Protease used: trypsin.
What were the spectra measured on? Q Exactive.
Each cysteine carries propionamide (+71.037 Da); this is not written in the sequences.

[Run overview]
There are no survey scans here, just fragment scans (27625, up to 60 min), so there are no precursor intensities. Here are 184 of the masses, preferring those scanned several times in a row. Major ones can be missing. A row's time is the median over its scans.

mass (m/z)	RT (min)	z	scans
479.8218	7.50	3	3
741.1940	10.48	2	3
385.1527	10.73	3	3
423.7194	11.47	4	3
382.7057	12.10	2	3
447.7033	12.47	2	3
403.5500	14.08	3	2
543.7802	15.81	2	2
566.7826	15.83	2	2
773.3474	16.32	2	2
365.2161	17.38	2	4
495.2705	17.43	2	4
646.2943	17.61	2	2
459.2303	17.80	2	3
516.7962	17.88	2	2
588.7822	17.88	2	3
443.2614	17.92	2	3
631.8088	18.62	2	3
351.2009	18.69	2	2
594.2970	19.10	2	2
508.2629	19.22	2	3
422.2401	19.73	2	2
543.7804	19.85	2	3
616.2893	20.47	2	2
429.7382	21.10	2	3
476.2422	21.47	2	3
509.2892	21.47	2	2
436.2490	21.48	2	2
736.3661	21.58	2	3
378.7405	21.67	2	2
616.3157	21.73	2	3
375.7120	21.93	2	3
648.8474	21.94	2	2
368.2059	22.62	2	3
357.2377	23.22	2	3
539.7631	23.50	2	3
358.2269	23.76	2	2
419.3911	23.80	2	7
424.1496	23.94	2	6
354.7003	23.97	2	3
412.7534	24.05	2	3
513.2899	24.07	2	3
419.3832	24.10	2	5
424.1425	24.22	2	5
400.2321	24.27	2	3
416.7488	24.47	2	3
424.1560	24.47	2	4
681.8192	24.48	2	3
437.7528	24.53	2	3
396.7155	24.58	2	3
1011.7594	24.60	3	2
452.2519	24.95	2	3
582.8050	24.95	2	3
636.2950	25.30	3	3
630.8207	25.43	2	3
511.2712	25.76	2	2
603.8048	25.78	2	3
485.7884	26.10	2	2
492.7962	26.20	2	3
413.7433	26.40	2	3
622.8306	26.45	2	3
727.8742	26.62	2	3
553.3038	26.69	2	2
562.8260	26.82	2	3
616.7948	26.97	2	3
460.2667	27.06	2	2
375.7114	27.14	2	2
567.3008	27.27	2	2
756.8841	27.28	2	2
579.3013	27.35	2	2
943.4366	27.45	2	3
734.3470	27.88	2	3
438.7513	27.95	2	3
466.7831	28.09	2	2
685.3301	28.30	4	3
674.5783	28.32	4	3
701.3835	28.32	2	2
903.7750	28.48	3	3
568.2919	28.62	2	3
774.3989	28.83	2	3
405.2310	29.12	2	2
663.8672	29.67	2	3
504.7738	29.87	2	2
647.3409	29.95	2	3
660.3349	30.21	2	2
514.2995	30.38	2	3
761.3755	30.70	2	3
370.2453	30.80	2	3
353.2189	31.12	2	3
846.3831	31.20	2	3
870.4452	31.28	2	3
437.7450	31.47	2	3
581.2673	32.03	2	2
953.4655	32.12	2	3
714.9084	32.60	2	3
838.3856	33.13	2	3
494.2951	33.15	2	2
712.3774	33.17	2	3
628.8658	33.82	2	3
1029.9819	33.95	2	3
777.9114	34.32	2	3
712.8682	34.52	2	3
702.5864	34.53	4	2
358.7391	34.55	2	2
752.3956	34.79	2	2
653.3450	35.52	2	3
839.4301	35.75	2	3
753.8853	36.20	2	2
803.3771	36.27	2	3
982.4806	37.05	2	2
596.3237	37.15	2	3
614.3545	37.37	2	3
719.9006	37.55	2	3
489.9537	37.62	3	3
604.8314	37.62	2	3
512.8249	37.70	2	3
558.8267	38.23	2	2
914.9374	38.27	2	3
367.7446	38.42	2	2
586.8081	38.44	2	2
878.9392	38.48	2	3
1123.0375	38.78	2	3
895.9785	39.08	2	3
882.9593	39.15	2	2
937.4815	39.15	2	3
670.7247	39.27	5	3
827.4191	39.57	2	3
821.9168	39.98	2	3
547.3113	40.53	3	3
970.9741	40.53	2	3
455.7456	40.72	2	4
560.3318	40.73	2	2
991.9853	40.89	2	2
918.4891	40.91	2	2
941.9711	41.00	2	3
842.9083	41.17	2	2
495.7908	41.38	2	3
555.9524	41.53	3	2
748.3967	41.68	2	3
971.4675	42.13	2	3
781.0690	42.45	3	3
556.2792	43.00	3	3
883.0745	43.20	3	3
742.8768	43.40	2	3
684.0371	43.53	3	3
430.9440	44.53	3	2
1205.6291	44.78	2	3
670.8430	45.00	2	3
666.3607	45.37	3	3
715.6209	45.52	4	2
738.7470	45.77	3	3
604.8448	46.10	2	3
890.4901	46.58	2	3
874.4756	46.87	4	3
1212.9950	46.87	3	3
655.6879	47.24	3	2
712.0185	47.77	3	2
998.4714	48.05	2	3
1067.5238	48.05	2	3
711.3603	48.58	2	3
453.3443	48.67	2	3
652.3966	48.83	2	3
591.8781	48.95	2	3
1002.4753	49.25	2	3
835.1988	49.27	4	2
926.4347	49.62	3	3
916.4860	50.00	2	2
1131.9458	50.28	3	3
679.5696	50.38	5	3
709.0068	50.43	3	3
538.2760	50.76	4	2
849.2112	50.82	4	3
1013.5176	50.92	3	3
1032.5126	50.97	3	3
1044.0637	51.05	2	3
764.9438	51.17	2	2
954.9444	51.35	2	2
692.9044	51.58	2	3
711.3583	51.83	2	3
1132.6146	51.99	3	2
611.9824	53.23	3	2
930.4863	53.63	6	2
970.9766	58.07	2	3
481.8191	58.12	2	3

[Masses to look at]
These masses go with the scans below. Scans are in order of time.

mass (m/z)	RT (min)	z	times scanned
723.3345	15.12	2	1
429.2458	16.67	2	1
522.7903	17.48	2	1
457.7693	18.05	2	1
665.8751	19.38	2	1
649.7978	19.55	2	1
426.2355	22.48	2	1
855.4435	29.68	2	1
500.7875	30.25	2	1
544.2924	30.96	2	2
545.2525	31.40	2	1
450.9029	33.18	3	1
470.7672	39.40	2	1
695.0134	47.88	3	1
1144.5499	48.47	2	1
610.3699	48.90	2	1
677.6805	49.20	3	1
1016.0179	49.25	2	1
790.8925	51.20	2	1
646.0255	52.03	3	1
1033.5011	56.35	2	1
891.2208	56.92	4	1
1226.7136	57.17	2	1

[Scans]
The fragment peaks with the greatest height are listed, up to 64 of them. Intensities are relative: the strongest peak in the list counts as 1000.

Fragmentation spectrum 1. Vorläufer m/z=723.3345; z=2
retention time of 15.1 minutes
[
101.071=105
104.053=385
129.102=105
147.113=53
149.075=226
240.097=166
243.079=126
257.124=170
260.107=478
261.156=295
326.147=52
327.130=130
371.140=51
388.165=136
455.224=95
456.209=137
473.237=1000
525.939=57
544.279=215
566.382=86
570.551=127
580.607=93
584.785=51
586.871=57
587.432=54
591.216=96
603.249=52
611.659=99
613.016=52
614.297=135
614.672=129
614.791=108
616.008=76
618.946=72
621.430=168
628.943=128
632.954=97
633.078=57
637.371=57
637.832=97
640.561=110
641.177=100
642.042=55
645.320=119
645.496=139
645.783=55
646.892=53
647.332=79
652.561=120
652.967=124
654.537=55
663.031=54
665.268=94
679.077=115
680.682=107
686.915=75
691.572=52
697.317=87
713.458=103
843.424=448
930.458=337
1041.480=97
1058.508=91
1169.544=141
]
Peak labels: {"147.113": "y1 +K", "261.156": "y2 +N", "473.237": "y4 +PD", "544.279": "y5 +A", "645.320": "y6 +T", "843.424": "y8 +PT", "930.458": "y9 +S", "1058.508": "y10 +Q", "260.107": "b2 +MQ", "388.165": "b3 +Q", "603.249": "b5 +QS", "129.102": "y1-H2O", "455.224": "y4-H2O", "456.209": "y4-NH3", "1041.480": "y10-NH3", "1169.544": "y11-NH3", "584.785": "y11-H2O^2", "243.079": "b2-NH3", "371.140": "b3-NH3", "257.124": "QQ internal", "327.130": "PDN internal", "101.071": "imm Q", "104.053": "imm M"}
Proposed sequence: MQQQSPTTAPDNK (0.90)

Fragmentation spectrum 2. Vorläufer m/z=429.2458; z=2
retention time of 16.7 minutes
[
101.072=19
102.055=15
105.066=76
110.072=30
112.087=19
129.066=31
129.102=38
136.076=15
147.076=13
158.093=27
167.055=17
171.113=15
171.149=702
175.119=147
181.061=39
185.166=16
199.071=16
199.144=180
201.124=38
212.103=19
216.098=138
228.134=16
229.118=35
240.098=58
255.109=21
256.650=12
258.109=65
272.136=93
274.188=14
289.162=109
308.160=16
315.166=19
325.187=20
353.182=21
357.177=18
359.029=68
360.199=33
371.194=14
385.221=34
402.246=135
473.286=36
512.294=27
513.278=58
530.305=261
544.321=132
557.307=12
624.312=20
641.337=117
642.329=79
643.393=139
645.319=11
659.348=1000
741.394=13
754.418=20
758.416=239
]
Peak labels: {"175.119": "y1 +R", "289.162": "y2 +N", "402.246": "y3 +I", "530.305": "y4 +Q", "659.348": "y5 +E", "758.416": "y6 +V", "199.144": "b2 +VV", "158.093": "y1-NH3", "272.136": "y2-NH3", "385.221": "y3-NH3", "512.294": "y4-H2O", "513.278": "y4-NH3", "641.337": "y5-H2O", "741.394": "y6-NH3", "371.194": "y6-NH3^2", "171.149": "a2", "201.124": "VE-CO internal", "228.134": "IN internal", "229.118": "VE internal", "240.098": "EQ-H2O internal", "258.109": "EQ internal", "357.177": "VEQ internal", "101.072": "imm Q", "102.055": "imm E", "112.087": "imm R-NH3"}
Proposed sequence: VVEQINR (0.99)

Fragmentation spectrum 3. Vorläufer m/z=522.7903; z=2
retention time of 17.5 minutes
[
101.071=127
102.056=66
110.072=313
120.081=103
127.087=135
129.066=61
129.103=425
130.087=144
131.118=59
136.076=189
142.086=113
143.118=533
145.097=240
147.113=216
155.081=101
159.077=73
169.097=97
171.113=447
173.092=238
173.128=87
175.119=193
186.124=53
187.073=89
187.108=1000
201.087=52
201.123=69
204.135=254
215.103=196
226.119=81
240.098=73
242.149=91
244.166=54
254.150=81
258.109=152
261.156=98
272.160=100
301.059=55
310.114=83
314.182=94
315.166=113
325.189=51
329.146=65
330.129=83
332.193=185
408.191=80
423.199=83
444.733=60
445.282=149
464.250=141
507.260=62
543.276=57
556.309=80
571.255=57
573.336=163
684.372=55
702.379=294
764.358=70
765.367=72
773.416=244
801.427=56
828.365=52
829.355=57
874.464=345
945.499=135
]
Peak labels: {"147.113": "y1 +K", "204.135": "y2 +G", "332.193": "y3 +Q", "445.282": "y4 +L", "573.336": "y5 +Q", "702.379": "y6 +E", "773.416": "y7 +A", "874.464": "y8 +T", "945.499": "y9 +A", "171.113": "b2 +VA", "272.160": "b3 +T", "129.103": "y1-H2O", "130.087": "y1-NH3", "186.124": "y2-H2O", "187.108": "y2-NH3", "314.182": "y3-H2O", "315.166": "y3-NH3", "556.309": "y5-NH3", "684.372": "y6-H2O", "464.250": "y9-H2O^2", "254.150": "b3-H2O", "325.189": "b4-H2O", "143.118": "a2", "244.166": "a3", "145.097": "AT-CO internal", "155.081": "AT-H2O internal", "173.092": "AT internal", "201.087": "AE internal", "240.098": "EQ-H2O internal", "242.149": "QL internal", "258.109": "EQ internal", "329.146": "AEQ internal", "101.071": "imm Q", "102.056": "imm E"}
Proposed sequence: VATAEQLQGK (0.99)

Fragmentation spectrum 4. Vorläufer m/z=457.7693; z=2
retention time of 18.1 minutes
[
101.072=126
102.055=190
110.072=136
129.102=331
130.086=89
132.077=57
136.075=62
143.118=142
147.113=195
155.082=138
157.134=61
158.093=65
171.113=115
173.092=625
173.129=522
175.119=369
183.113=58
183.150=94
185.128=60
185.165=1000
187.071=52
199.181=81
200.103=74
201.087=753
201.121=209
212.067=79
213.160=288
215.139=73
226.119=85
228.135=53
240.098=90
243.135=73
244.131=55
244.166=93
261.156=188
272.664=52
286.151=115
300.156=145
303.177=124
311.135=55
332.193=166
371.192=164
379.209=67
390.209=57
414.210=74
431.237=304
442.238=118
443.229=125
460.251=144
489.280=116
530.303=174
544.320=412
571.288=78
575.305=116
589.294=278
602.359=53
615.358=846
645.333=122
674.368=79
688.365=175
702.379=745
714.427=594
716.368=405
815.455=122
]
Peak labels: {"147.113": "y1 +K", "261.156": "y2 +N", "332.193": "y3 +A", "460.251": "y4 +Q", "589.294": "y5 +E", "702.379": "y6 +I", "815.455": "y7 +I", "213.160": "b2 +VI", "129.102": "y1-H2O", "130.086": "y1-NH3", "244.131": "y2-NH3", "442.238": "y4-H2O", "443.229": "y4-NH3", "571.288": "y5-H2O", "185.165": "a2", "371.192": "IEQ internal", "101.072": "imm Q", "102.055": "imm E"}
Proposed sequence: VIIEQANK (0.99)

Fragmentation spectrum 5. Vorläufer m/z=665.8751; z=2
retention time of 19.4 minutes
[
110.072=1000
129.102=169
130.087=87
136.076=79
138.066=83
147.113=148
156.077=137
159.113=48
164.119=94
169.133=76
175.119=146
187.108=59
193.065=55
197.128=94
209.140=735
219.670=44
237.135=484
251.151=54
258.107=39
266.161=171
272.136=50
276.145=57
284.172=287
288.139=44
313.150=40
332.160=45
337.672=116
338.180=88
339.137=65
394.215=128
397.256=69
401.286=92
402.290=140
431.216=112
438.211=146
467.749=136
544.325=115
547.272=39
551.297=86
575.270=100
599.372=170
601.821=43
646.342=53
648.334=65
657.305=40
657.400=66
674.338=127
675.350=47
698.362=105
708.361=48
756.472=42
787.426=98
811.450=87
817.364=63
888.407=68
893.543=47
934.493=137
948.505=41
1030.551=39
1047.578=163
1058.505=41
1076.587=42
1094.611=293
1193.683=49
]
Peak labels: {"147.113": "y1 +K", "284.172": "y2 +H", "397.256": "y3 +L", "544.325": "y4 +F", "756.472": "y6 +VI", "893.543": "y7 +H", "1094.611": "y9 +SN", "1193.683": "y10 +V", "237.135": "b2 +HV", "438.211": "b4 +SN", "575.270": "b5 +H", "288.139": "b5^2", "674.338": "b6 +V", "337.672": "b6^2", "787.426": "b7 +I", "394.215": "b7^2", "934.493": "b8 +F", "467.749": "b8^2", "1047.578": "b9 +L", "129.102": "y1-H2O", "130.087": "y1-NH3", "266.161": "y2-H2O", "657.305": "b6-NH3", "1030.551": "b9-NH3", "209.140": "a2", "547.272": "a5", "646.342": "a6", "159.113": "VS-CO internal", "187.108": "VS internal", "251.151": "LH internal", "110.072": "imm H"}
Proposed sequence: HVSNHVIFLHK (0.99)

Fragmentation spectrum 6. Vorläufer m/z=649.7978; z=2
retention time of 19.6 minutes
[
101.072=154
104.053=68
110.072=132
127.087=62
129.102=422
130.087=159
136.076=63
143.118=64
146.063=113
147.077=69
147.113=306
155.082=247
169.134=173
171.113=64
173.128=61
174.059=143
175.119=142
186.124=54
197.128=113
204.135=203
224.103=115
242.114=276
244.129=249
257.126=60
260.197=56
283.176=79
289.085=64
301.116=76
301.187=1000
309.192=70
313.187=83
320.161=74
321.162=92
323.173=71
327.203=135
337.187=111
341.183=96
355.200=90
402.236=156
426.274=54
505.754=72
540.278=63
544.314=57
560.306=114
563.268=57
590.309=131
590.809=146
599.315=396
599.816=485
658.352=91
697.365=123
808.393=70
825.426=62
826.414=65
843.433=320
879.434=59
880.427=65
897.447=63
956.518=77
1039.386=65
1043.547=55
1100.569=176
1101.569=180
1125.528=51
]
Peak labels: {"147.113": "y1 +K", "260.197": "y2 +L", "560.306": "y5 +GDQ", "697.365": "y6 +H", "825.426": "y7 +Q", "505.754": "y9^2 +GQ", "1125.528": "y10 +D", "563.268": "y10^2", "174.059": "b1 +[+42.0106]-M", "289.085": "b2 +D", "1039.386": "b9", "129.102": "y1-H2O", "130.087": "y1-NH3", "808.393": "y7-NH3", "146.063": "a1", "101.072": "imm Q", "104.053": "imm M", "110.072": "imm H"}
Proposed sequence: [+42.0106]-MDGQQHGDQLK (0.99)

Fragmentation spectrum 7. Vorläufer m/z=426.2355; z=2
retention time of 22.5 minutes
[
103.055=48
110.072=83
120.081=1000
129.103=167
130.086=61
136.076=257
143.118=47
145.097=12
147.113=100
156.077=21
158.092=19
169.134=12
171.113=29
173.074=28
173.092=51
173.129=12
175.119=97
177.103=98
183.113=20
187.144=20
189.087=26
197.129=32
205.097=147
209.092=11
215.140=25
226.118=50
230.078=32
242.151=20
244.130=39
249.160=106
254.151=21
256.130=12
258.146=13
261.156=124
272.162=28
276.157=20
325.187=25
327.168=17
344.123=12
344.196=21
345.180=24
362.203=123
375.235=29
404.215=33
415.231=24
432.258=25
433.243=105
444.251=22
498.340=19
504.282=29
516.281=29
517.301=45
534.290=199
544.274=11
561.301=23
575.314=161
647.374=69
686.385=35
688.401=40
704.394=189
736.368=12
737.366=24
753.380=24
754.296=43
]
Peak labels: {"147.113": "y1 +K", "261.156": "y2 +N", "362.203": "y3 +T", "433.243": "y4 +A", "534.290": "y5 +T", "647.374": "y6 +L", "704.394": "y7 +G", "205.097": "b2 +FG", "129.103": "y1-H2O", "130.086": "y1-NH3", "244.130": "y2-NH3", "344.196": "y3-H2O", "345.180": "y3-NH3", "415.231": "y4-H2O", "516.281": "y5-H2O", "686.385": "y7-H2O", "177.103": "a2", "143.118": "GL-CO internal", "145.097": "TA-CO internal", "171.113": "GL internal", "173.092": "TA internal", "187.144": "LT-CO internal", "197.129": "LT-H2O internal", "215.140": "LT internal", "254.151": "GLT-H2O internal", "272.162": "GLT internal", "120.081": "imm F"}
Proposed sequence: FGLTATNK (0.99)

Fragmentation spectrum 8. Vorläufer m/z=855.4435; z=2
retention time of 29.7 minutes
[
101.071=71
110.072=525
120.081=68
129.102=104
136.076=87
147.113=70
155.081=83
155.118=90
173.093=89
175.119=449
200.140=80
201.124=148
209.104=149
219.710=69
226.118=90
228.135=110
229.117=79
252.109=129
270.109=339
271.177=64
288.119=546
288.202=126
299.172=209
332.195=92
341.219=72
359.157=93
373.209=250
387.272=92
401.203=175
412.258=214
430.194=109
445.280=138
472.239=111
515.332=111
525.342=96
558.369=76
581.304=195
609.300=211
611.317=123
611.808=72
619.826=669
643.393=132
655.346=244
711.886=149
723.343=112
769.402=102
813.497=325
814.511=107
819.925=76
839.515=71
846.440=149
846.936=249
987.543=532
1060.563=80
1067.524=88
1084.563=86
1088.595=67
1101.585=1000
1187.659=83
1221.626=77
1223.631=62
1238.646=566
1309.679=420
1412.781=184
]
Peak labels: {"175.119": "y1 +R", "288.202": "y2 +L", "387.272": "y3 +V", "515.332": "y4 +Q", "643.393": "y5 +Q", "813.497": "y7 +GL", "987.543": "y8 +C", "1101.585": "y9 +N", "1238.646": "y10 +H", "619.826": "y10^2", "1309.679": "y11 +A", "655.346": "y11^2", "711.886": "y12^2 +I", "769.402": "y13^2 +D", "819.925": "y14^2 +T", "173.093": "b2 +AT", "288.119": "b3 +D", "401.203": "b4 +I", "472.239": "b5 +A", "609.300": "b6 +H", "723.343": "b7 +N", "271.177": "y2-NH3", "1084.563": "y9-NH3", "1221.626": "y10-NH3", "611.317": "y10-NH3^2", "155.081": "b2-H2O", "270.109": "b3-H2O", "373.209": "a4", "581.304": "a6", "846.440": "precursor-H2O^2", "846.936": "precursor-NH3^2", "200.140": "QV-CO internal", "201.124": "DI-CO internal", "209.104": "AH internal", "228.135": "QV internal", "229.117": "DI internal", "252.109": "HN internal", "299.172": "GLQ internal", "341.219": "QVL internal", "101.071": "imm Q", "110.072": "imm H"}
Proposed sequence: ATDIAHNCGLQQVLR (0.99)

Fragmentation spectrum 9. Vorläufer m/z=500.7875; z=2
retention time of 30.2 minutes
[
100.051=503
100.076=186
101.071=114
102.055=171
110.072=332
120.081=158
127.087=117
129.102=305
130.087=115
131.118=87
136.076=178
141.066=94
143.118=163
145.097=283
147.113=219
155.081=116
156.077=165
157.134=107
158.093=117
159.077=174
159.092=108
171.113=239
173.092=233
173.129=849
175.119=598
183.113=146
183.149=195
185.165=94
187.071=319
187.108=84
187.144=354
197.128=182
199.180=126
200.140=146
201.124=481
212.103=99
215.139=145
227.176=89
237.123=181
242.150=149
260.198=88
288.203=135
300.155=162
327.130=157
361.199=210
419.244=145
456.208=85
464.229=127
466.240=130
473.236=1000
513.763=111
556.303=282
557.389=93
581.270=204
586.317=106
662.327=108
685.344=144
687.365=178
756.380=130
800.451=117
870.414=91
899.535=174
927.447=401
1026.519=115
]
Peak labels: {"147.113": "y1 +K", "473.236": "y4 +PND", "237.123": "y4^2", "586.317": "y5 +I", "687.365": "y6 +T", "800.451": "y7 +I", "201.124": "b2 +SL", "129.102": "y1-H2O", "130.087": "y1-NH3", "456.208": "y4-NH3", "183.113": "b2-H2O", "173.129": "a2", "327.130": "PND internal"}
Proposed sequence: SLITIPNDK (0.99)

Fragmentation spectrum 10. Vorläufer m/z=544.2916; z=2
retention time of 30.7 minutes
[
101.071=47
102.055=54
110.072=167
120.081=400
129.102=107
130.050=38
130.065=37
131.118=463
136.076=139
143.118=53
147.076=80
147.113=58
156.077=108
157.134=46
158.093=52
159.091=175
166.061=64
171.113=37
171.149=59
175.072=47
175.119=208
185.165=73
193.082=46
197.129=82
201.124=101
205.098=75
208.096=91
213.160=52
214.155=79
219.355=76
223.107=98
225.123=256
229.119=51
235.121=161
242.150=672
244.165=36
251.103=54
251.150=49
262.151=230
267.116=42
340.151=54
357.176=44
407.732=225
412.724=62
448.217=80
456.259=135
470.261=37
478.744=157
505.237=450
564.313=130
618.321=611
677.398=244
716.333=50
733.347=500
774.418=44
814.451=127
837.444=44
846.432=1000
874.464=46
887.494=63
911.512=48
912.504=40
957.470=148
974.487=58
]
Peak labels: {"175.119": "y1 +R", "262.151": "y2 +S", "448.217": "y4 +GE", "505.237": "y5 +G", "618.321": "y6 +L", "733.347": "y7 +D", "846.432": "y8 +L", "974.487": "y9 +Q", "242.150": "b2 +LQ", "470.261": "b4 +LD", "158.093": "y1-NH3", "957.470": "y9-NH3", "478.744": "y9-H2O^2", "225.123": "b2-NH3", "214.155": "a2", "143.118": "LG-CO internal", "171.113": "LG internal", "201.124": "LD-CO internal", "229.119": "LD internal", "357.176": "QLD internal", "101.071": "imm Q", "102.055": "imm E"}
Proposed sequence: LQLDLGGESR (0.99)

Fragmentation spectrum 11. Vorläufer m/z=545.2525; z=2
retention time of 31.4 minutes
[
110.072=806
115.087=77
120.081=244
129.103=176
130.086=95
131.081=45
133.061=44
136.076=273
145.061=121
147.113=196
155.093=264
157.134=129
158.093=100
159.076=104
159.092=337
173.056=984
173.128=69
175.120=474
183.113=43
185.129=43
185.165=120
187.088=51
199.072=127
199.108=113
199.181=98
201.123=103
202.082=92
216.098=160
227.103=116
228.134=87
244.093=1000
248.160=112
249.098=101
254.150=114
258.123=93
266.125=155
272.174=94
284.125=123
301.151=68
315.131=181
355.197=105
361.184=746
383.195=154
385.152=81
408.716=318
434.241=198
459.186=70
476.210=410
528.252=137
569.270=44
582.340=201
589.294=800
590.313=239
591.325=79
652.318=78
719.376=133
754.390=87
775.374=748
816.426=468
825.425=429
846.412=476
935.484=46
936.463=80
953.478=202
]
Peak labels: {"175.120": "y1 +R", "361.184": "y3 +GE", "476.210": "y4 +D", "589.294": "y5 +L", "775.374": "y6 +W", "846.412": "y7 +A", "173.056": "b2 +DG", "244.093": "b3 +A", "315.131": "b4 +A", "158.093": "y1-NH3", "459.186": "y4-NH3", "145.061": "a2", "216.098": "a3", "258.123": "AW internal", "159.092": "imm W"}
Proposed sequence: DGAAWLDGER (0.99)

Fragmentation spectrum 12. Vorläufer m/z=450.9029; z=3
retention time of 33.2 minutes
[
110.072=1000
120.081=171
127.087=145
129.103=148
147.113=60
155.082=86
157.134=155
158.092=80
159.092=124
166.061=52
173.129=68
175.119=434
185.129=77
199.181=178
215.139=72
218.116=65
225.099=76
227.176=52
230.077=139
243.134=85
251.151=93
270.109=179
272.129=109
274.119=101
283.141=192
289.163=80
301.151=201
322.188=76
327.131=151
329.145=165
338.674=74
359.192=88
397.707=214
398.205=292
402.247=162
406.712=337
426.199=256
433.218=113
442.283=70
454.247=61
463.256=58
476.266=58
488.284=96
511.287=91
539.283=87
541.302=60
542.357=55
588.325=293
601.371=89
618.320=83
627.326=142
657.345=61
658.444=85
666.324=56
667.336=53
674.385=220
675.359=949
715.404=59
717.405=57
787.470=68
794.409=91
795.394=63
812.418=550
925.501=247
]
Peak labels: {"175.119": "y1 +R", "289.163": "y2 +N", "402.247": "y3 +L", "588.325": "y4 +W", "675.359": "y5 +S", "812.418": "y6 +H", "406.712": "y6^2", "925.501": "y7 +I", "463.256": "y7^2", "541.302": "y9^2 +GV", "627.326": "y11^2 +GD", "155.082": "b2 +PG", "270.109": "b3 +D", "327.131": "b4 +G", "426.199": "b5 +V", "539.283": "b6 +I", "338.674": "b7^2 +H", "158.092": "y1-NH3", "657.345": "y5-H2O", "794.409": "y6-H2O", "795.394": "y6-NH3", "397.707": "y6-H2O^2", "454.247": "y7-H2O^2", "618.320": "y11-H2O^2", "127.087": "a2", "398.205": "a5", "511.287": "a6", "225.099": "HS internal", "230.077": "GDG internal", "251.151": "IH internal", "274.119": "SW internal", "329.145": "GDGV internal", "110.072": "imm H", "159.092": "imm W"}
Proposed sequence: PGDGVIHSWLNR (0.99)

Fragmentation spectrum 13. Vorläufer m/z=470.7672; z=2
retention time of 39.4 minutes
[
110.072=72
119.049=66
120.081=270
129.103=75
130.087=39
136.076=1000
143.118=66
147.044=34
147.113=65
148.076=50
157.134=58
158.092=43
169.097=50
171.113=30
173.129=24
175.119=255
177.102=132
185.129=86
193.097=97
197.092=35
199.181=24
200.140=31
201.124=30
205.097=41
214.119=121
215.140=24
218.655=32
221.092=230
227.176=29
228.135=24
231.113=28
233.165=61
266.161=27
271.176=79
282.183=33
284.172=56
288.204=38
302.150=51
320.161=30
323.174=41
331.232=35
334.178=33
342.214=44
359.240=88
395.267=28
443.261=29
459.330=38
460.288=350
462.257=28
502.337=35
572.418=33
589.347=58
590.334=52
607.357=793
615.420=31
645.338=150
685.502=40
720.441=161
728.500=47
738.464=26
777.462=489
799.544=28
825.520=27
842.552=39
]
Peak labels: {"175.119": "y1 +R", "288.204": "y2 +I", "359.240": "y3 +A", "460.288": "y4 +T", "607.357": "y5 +F", "720.441": "y6 +I", "777.462": "y7 +G", "221.092": "b2 +YG", "334.178": "b3 +I", "158.092": "y1-NH3", "271.176": "y2-NH3", "342.214": "y3-NH3", "443.261": "y4-NH3", "589.347": "y5-H2O", "590.334": "y5-NH3", "193.097": "a2", "462.257": "precursor-NH3^2", "143.118": "GI-CO internal", "157.134": "AI-CO internal", "171.113": "GI internal", "185.129": "AI internal", "302.150": "FTA-H2O internal", "320.161": "FTA internal", "120.081": "imm F", "136.076": "imm Y"}
Proposed sequence: YGIFTAIR (0.99)

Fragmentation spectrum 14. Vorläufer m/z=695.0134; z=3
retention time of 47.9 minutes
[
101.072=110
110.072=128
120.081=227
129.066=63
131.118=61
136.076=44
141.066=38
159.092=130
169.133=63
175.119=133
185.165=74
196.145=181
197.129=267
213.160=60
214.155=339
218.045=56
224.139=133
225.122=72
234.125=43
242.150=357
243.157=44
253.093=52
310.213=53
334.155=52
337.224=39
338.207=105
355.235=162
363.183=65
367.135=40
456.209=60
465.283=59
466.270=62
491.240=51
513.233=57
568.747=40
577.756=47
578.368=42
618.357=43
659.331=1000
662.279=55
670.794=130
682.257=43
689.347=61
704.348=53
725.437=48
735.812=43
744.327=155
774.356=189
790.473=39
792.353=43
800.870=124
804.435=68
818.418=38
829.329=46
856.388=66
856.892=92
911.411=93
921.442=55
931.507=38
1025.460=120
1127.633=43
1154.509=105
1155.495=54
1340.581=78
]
Peak labels: {"175.119": "y1 +R", "363.183": "y3 +GM", "491.240": "y4 +Q", "659.331": "y6 +PA", "774.356": "y7 +D", "911.411": "y8 +H", "456.209": "y8^2", "1025.460": "y9 +N", "513.233": "y9^2", "1154.509": "y10 +E", "577.756": "y10^2", "1340.581": "y11 +W", "670.794": "y11^2", "744.327": "y12^2 +F", "800.870": "y13^2 +L", "921.442": "y15^2 +LQ", "242.150": "b2 +QL", "355.235": "b3 +L", "568.747": "y10-H2O^2", "662.279": "y11-NH3^2", "735.812": "y12-NH3^2", "792.353": "y13-NH3^2", "856.388": "y14-NH3^2", "224.139": "b2-H2O", "225.122": "b2-NH3", "337.224": "b3-H2O", "338.207": "b3-NH3", "465.283": "b4-H2O", "466.270": "b4-NH3", "578.368": "b5-H2O", "725.437": "b6-H2O", "101.072": "a1", "214.155": "a2", "253.093": "HD internal", "334.155": "FW internal", "367.135": "NHD internal", "110.072": "imm H", "120.081": "imm F", "159.092": "imm W", "856.892": "y14-NH3^2 iso1"}
Proposed sequence: QLLQLFWENHDPAQGMR (0.90) or QLLQIFWENHDPAQGMR (0.05)
I/L variants: identical fragment masses.

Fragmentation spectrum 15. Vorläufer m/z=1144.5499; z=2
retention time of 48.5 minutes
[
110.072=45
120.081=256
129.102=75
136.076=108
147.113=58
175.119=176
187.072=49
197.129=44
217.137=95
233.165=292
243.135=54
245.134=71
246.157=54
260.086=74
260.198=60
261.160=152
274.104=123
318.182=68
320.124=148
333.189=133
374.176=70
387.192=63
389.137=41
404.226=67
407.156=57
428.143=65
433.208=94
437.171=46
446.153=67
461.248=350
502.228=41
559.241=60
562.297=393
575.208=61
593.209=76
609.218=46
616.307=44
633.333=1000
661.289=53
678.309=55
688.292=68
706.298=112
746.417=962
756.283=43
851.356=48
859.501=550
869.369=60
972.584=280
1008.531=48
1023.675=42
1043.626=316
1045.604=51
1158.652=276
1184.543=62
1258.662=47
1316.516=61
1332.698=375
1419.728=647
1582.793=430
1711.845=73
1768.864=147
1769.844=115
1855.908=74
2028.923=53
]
Peak labels: {"175.119": "y1 +R", "246.157": "y2 +A", "333.189": "y3 +S", "404.226": "y4 +A", "461.248": "y5 +G", "562.297": "y6 +T", "633.333": "y7 +A", "746.417": "y8 +I", "859.501": "y9 +I", "972.584": "y10 +L", "1043.626": "y11 +A", "1158.652": "y12 +D", "1332.698": "y13 +C", "1419.728": "y14 +S", "1582.793": "y15 +Y", "1711.845": "y16 +E", "1768.864": "y17 +G", "261.160": "b2 +LF", "318.182": "b3 +G", "433.208": "b4 +D", "869.369": "b8", "1316.516": "b12", "616.307": "y7-NH3", "502.228": "b5-H2O", "688.292": "b7-H2O", "851.356": "b8-H2O", "233.165": "a2", "187.072": "GE internal", "260.086": "GDS internal", "274.104": "SGE internal", "320.124": "FGD internal", "407.156": "FGDS internal", "437.171": "SGEY internal", "120.081": "imm F", "136.076": "imm Y"}
Proposed sequence: LFGDSGEYSCDALIIATGASAR (0.99)

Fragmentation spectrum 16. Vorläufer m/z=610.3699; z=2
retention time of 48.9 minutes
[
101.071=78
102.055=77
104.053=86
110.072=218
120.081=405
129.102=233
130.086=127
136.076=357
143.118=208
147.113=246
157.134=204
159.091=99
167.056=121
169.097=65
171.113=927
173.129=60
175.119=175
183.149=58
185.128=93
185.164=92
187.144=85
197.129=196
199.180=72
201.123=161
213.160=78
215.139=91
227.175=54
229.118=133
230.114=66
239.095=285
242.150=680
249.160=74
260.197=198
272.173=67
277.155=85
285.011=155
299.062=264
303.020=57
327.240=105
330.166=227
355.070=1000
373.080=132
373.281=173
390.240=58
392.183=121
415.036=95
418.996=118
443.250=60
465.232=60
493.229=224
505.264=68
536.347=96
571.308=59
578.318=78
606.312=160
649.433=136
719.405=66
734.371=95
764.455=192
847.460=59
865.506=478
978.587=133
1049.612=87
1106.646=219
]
Peak labels: {"147.113": "y1 +K", "260.197": "y2 +L", "373.281": "y3 +I", "536.347": "y4 +Y", "649.433": "y5 +L", "764.455": "y6 +D", "865.506": "y7 +T", "978.587": "y8 +L", "1106.646": "y10 +GA", "171.113": "b2 +LG", "242.150": "b3 +A", "571.308": "b6 +LTD", "847.460": "b8 +LY", "129.102": "y1-H2O", "130.086": "y1-NH3", "143.118": "a2", "330.166": "LTD internal", "390.240": "LYI internal", "392.183": "DLY internal", "443.250": "LTDL internal", "493.229": "TDLY internal", "505.264": "DLYI internal", "136.076": "imm Y"}
Proposed sequence: LGALTDLYILK (0.99)

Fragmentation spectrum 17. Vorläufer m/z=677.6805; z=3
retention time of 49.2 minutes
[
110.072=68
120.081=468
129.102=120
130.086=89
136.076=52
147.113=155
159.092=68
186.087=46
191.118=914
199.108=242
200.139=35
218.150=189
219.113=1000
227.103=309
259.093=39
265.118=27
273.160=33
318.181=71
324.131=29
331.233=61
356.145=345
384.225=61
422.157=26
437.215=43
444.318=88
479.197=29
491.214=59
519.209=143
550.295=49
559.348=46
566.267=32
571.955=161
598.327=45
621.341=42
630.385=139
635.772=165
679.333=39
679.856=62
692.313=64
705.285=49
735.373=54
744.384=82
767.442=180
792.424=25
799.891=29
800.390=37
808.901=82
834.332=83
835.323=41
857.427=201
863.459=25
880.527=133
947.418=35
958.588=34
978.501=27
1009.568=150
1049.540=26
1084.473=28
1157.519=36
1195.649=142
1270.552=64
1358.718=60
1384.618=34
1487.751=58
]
Peak labels: {"147.113": "y1 +K", "218.150": "y2 +A", "331.233": "y3 +L", "444.318": "y4 +L", "559.348": "y5 +D", "630.385": "y6 +A", "767.442": "y7 +H", "384.225": "y7^2", "880.527": "y8 +L", "1009.568": "y9 +E", "1195.649": "y10 +W", "598.327": "y10^2", "1358.718": "y11 +Y", "679.856": "y11^2", "1487.751": "y12 +E", "744.384": "y12^2", "808.901": "y13^2 +E", "857.427": "y14^2 +P", "571.955": "y14^3", "219.113": "b2 +AF", "318.181": "b3 +V", "129.102": "y1-H2O", "130.086": "y1-NH3", "200.139": "y2-H2O", "735.373": "y12-H2O^2", "799.891": "y13-H2O^2", "800.390": "y13-NH3^2", "191.118": "a2", "199.108": "PE-CO internal", "227.103": "PE internal", "259.093": "EE internal", "324.131": "HAD internal", "356.145": "PEE internal", "422.157": "EEY internal", "437.215": "LHAD internal", "519.209": "PEEY internal", "705.285": "PEEYW internal", "834.332": "PEEYWE internal", "110.072": "imm H", "120.081": "imm F", "136.076": "imm Y", "159.092": "imm W"}
Proposed sequence: AFVPEEYWELHADLLAK (0.99)

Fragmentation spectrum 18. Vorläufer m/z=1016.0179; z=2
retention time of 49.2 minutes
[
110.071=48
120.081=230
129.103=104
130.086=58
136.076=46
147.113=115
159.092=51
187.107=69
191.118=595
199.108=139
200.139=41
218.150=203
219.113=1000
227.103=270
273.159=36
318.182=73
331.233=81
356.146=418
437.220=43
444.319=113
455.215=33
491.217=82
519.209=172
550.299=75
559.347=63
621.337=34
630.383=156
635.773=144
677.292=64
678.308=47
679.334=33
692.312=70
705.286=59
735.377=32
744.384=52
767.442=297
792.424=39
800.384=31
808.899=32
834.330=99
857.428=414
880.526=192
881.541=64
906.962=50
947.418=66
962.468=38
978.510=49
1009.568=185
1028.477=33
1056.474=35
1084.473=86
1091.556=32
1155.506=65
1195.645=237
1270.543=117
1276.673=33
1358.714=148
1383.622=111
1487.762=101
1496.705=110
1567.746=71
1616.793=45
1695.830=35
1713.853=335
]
The same neutral mass as scan 17, at another charge and at about the same time. Recurring here: scan 17's y8, y9, y10, y11, y12, y12^2, y13^2 and y14^2.
Peak labels: {"147.113": "y1 +K", "218.150": "y2 +A", "331.233": "y3 +L", "444.319": "y4 +L", "559.347": "y5 +D", "630.383": "y6 +A", "767.442": "y7 +H", "880.526": "y8 +L", "1009.568": "y9 +E", "1195.645": "y10 +W", "1358.714": "y11 +Y", "1487.762": "y12 +E", "744.384": "y12^2", "1616.793": "y13 +E", "808.899": "y13^2", "1713.853": "y14 +P", "857.428": "y14^2", "906.962": "y15^2 +V", "219.113": "b2 +AF", "318.182": "b3 +V", "129.103": "y1-H2O", "130.086": "y1-NH3", "200.139": "y2-H2O", "735.377": "y12-H2O^2", "800.384": "y13-NH3^2", "1695.830": "y14-H2O", "191.118": "a2", "199.108": "PE-CO internal", "227.103": "PE internal", "356.146": "PEE internal", "455.215": "VPEE internal", "519.209": "PEEY internal", "705.286": "PEEYW internal", "834.330": "PEEYWE internal", "110.071": "imm H", "120.081": "imm F", "136.076": "imm Y", "159.092": "imm W"}
Proposed sequence: AFVPEEYWELHADLLAK (0.99)

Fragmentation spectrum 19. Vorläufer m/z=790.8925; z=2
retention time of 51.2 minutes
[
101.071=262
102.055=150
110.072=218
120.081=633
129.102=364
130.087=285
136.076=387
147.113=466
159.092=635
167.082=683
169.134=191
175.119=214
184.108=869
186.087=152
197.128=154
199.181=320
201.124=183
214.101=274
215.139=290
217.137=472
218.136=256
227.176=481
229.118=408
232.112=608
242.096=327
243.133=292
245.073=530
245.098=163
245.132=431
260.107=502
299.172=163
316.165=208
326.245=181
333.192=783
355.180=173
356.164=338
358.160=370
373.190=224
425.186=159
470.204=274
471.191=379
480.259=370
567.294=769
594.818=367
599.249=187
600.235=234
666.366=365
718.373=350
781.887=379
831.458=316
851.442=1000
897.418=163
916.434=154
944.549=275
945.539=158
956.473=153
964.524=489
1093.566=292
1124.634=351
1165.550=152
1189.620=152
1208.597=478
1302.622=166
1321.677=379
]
Peak labels: {"147.113": "y1 +K", "333.192": "y2 +W", "480.259": "y3 +F", "567.294": "y4 +S", "666.366": "y5 +V", "851.442": "y7 +GQ", "964.524": "y8 +L", "1093.566": "y9 +E", "1208.597": "y10 +D", "1321.677": "y11 +L", "260.107": "b2 +QM", "373.190": "b3 +L", "129.102": "y1-H2O", "130.087": "y1-NH3", "316.165": "y2-NH3", "242.096": "b2-H2O", "355.180": "b3-H2O", "356.164": "b3-NH3", "470.204": "b4-H2O", "471.191": "b4-NH3", "599.249": "b5-H2O", "600.235": "b5-NH3", "897.418": "b8-H2O", "101.071": "a1", "232.112": "a2", "781.887": "precursor-H2O^2", "186.087": "GQ internal", "201.124": "LD-CO internal", "215.139": "EL-CO internal", "217.137": "ML-CO internal", "229.118": "LD internal", "243.133": "EL internal", "245.132": "ML internal", "299.172": "LGQ internal", "358.160": "LDE internal", "102.055": "imm E", "120.081": "imm F", "159.092": "imm W"}
Proposed sequence: QMLDELGQVSFWK (0.99)

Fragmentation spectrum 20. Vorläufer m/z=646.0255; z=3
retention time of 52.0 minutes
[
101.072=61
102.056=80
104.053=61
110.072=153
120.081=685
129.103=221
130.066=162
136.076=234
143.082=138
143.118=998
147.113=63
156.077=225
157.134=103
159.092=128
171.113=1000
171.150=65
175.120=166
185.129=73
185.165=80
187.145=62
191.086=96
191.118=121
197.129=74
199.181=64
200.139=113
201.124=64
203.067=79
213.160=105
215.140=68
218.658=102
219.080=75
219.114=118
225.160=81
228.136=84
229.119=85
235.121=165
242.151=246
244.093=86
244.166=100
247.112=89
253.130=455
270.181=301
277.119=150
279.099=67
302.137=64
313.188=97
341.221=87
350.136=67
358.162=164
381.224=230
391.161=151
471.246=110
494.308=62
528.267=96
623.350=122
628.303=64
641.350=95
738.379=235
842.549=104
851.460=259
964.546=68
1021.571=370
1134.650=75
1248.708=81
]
Peak labels: {"156.077": "y1 +H", "253.130": "y2 +P", "381.224": "y3 +K", "191.118": "y3^2", "494.308": "y4 +I", "623.350": "y5 +E", "738.379": "y6 +D", "851.460": "y7 +L", "964.546": "y8 +L", "1021.571": "y9 +G", "1134.650": "y10 +L", "1248.708": "y11 +N", "171.113": "b2 +AV", "270.181": "b3 +V", "341.221": "b4 +A", "235.121": "y2-H2O", "143.118": "a2", "143.082": "AA internal", "200.139": "NL-CO internal", "201.124": "LD-CO internal", "219.114": "AF internal", "228.136": "NL internal", "229.119": "LD internal", "242.151": "VAA internal", "244.093": "EN internal", "277.119": "FE internal", "358.162": "LDE internal", "391.161": "FEN internal", "471.246": "LLDE internal", "102.056": "imm E", "110.072": "imm H", "120.081": "imm F"}
Proposed sequence: AVVAAFENLGLLDEIKPH (0.99)

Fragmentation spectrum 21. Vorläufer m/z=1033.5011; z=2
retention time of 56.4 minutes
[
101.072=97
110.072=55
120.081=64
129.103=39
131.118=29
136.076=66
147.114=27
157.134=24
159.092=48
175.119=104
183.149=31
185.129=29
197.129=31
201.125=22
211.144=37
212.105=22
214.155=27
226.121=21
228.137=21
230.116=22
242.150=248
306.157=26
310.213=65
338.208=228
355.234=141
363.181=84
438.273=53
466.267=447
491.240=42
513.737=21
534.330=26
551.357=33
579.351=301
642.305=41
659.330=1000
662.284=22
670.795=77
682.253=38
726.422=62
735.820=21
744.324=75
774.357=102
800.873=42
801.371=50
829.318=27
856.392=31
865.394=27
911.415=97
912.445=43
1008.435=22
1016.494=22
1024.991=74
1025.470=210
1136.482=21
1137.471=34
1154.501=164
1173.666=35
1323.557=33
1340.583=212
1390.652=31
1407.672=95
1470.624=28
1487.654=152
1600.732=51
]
Against scan 14, the neutral mass is about 17.03 Da lighter. The peaks in common include scan 14's y6, y7, y8, y10, y11, y11^2, y12^2 and y13^2. Shifted by that mass: that scan's b3 to 338.208.
Peak labels: {"175.119": "y1 +R", "306.157": "y2 +M", "363.181": "y3 +G", "491.240": "y4 +Q", "659.330": "y6 +PA", "774.357": "y7 +D", "911.415": "y8 +H", "1154.501": "y10 +EN", "1340.583": "y11 +W", "670.795": "y11^2", "1487.654": "y12 +F", "744.324": "y12^2", "1600.732": "y13 +L", "800.873": "y13^2", "338.208": "b3 +[-17.0265]-QLL", "466.267": "b4 +Q", "579.351": "b5 +L", "726.422": "b6 +F", "1407.672": "b11", "642.305": "y6-NH3", "1008.435": "y9-NH3", "1136.482": "y10-H2O", "1137.471": "y10-NH3", "1323.557": "y11-NH3", "662.284": "y11-NH3^2", "1470.624": "y12-NH3", "735.820": "y12-NH3^2", "856.392": "y14-NH3^2", "912.445": "y15-H2O^2", "1390.652": "b11-NH3", "197.129": "a2", "310.213": "a3", "438.273": "a4", "551.357": "a5", "1024.991": "precursor-NH3^2", "214.155": "LQ-CO internal", "242.150": "LQ internal", "355.234": "LLQ internal", "101.072": "imm Q", "110.072": "imm H", "120.081": "imm F", "159.092": "imm W", "801.371": "y13^2 iso1"}
Proposed sequence: [-17.0265]-QLLQLFWENHDPAQGMR (0.90) or [-17.0265]-QLLQIFWENHDPAQGMR (0.05)
I/L variants: identical fragment masses.

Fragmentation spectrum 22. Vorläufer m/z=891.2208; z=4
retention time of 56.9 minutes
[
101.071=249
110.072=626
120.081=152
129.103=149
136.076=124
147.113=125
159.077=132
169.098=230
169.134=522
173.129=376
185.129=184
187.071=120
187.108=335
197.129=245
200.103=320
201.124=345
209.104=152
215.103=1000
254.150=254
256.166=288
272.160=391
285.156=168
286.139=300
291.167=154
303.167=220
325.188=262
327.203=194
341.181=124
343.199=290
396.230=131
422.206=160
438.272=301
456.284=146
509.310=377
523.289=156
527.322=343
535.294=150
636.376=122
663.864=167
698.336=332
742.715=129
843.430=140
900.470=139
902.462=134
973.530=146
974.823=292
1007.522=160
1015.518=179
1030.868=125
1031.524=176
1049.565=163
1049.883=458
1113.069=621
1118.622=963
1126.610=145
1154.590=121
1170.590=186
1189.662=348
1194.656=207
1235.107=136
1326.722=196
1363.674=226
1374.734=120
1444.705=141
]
Peak labels: {"147.113": "y1 +K", "291.167": "y3 +GS", "422.206": "y4 +M", "535.294": "y5 +L", "902.462": "y8 +HMV", "1444.705": "y12", "843.430": "y15^2 +GLA", "1007.522": "y18^2 +SQL", "1113.069": "y20^2 +PN", "1170.590": "y21^2 +D", "1235.107": "y22^2 +E", "1363.674": "y25^2 +GSL", "974.823": "y27^3 +PV", "201.124": "b2 +SL", "272.160": "b3 +A", "343.199": "b4 +A", "456.284": "b5 +L", "527.322": "b6 +A", "129.103": "y1-H2O", "254.150": "b3-H2O", "325.188": "b4-H2O", "438.272": "b5-H2O", "509.310": "b6-H2O", "173.129": "a2", "169.134": "PV-CO internal", "185.129": "LA internal", "197.129": "PV internal", "209.104": "AH internal", "256.166": "LAA internal", "327.203": "AALA internal", "341.181": "PVGS internal", "101.071": "imm Q", "110.072": "imm H", "136.076": "imm Y"}
Proposed sequence: SLAALALPVGSLEDPNSQLGLAHYLEHMVLMGSK (0.99)

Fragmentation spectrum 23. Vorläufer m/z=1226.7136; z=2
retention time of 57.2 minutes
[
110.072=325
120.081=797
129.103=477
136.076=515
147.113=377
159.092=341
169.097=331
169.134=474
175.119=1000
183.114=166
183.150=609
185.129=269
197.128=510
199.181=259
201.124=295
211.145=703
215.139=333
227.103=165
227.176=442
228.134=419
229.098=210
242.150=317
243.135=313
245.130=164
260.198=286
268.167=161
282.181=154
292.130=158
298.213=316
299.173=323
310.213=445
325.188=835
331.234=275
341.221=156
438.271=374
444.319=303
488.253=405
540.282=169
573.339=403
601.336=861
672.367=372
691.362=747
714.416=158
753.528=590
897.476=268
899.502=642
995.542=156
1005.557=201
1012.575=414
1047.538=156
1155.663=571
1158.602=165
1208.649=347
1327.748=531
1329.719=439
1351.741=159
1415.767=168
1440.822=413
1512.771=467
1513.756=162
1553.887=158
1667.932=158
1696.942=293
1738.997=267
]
Peak labels: {"147.113": "y1 +K", "260.198": "y2 +L", "331.234": "y3 +A", "444.319": "y4 +L", "753.528": "y7 +PVL", "1155.663": "y11", "1327.748": "y13 +TA", "1440.822": "y14 +L", "1738.997": "y17 +ANL", "211.145": "b2 +IP", "310.213": "b3 +V", "438.271": "b4 +Q", "601.336": "b5 +Y", "714.416": "b6 +L", "899.502": "b8 +AN", "1012.575": "b9 +L", "129.103": "y1-H2O", "183.150": "a2", "573.339": "a5", "298.213": "LLA internal", "299.173": "LAN internal", "325.188": "PVQ internal", "341.221": "NLL internal", "488.253": "PVQY internal", "136.076": "imm Y"}
Proposed sequence: IPVQYLANLLTAGDTEPVLLALK (0.99)

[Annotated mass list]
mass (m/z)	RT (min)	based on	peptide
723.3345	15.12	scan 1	MQQQSPTTAPDNK
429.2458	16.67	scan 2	VVEQINR
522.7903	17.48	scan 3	VATAEQLQGK
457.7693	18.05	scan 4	VIIEQANK
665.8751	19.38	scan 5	HVSNHVIFLHK
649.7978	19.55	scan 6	[+42.0106]-MDGQQHGDQLK
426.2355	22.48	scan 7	FGLTATNK
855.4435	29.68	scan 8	ATDIAHNCGLQQVLR
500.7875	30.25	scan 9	SLITIPNDK
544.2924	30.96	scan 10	LQLDLGGESR
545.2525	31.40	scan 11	DGAAWLDGER
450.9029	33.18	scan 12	PGDGVIHSWLNR
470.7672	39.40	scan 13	YGIFTAIR
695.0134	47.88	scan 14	QLLQLFWENHDPAQGMR
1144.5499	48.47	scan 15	LFGDSGEYSCDALIIATGASAR
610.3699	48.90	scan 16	LGALTDLYILK
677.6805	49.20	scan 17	AFVPEEYWELHADLLAK
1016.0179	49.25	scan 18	AFVPEEYWELHADLLAK
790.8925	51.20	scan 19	QMLDELGQVSFWK
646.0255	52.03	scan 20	AVVAAFENLGLLDEIKPH
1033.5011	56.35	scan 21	[-17.0265]-QLLQLFWENHDPAQGMR
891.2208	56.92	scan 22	SLAALALPVGSLEDPNSQLGLAHYLEHMVLMGSK
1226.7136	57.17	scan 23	IPVQYLANLLTAGDTEPVLLALK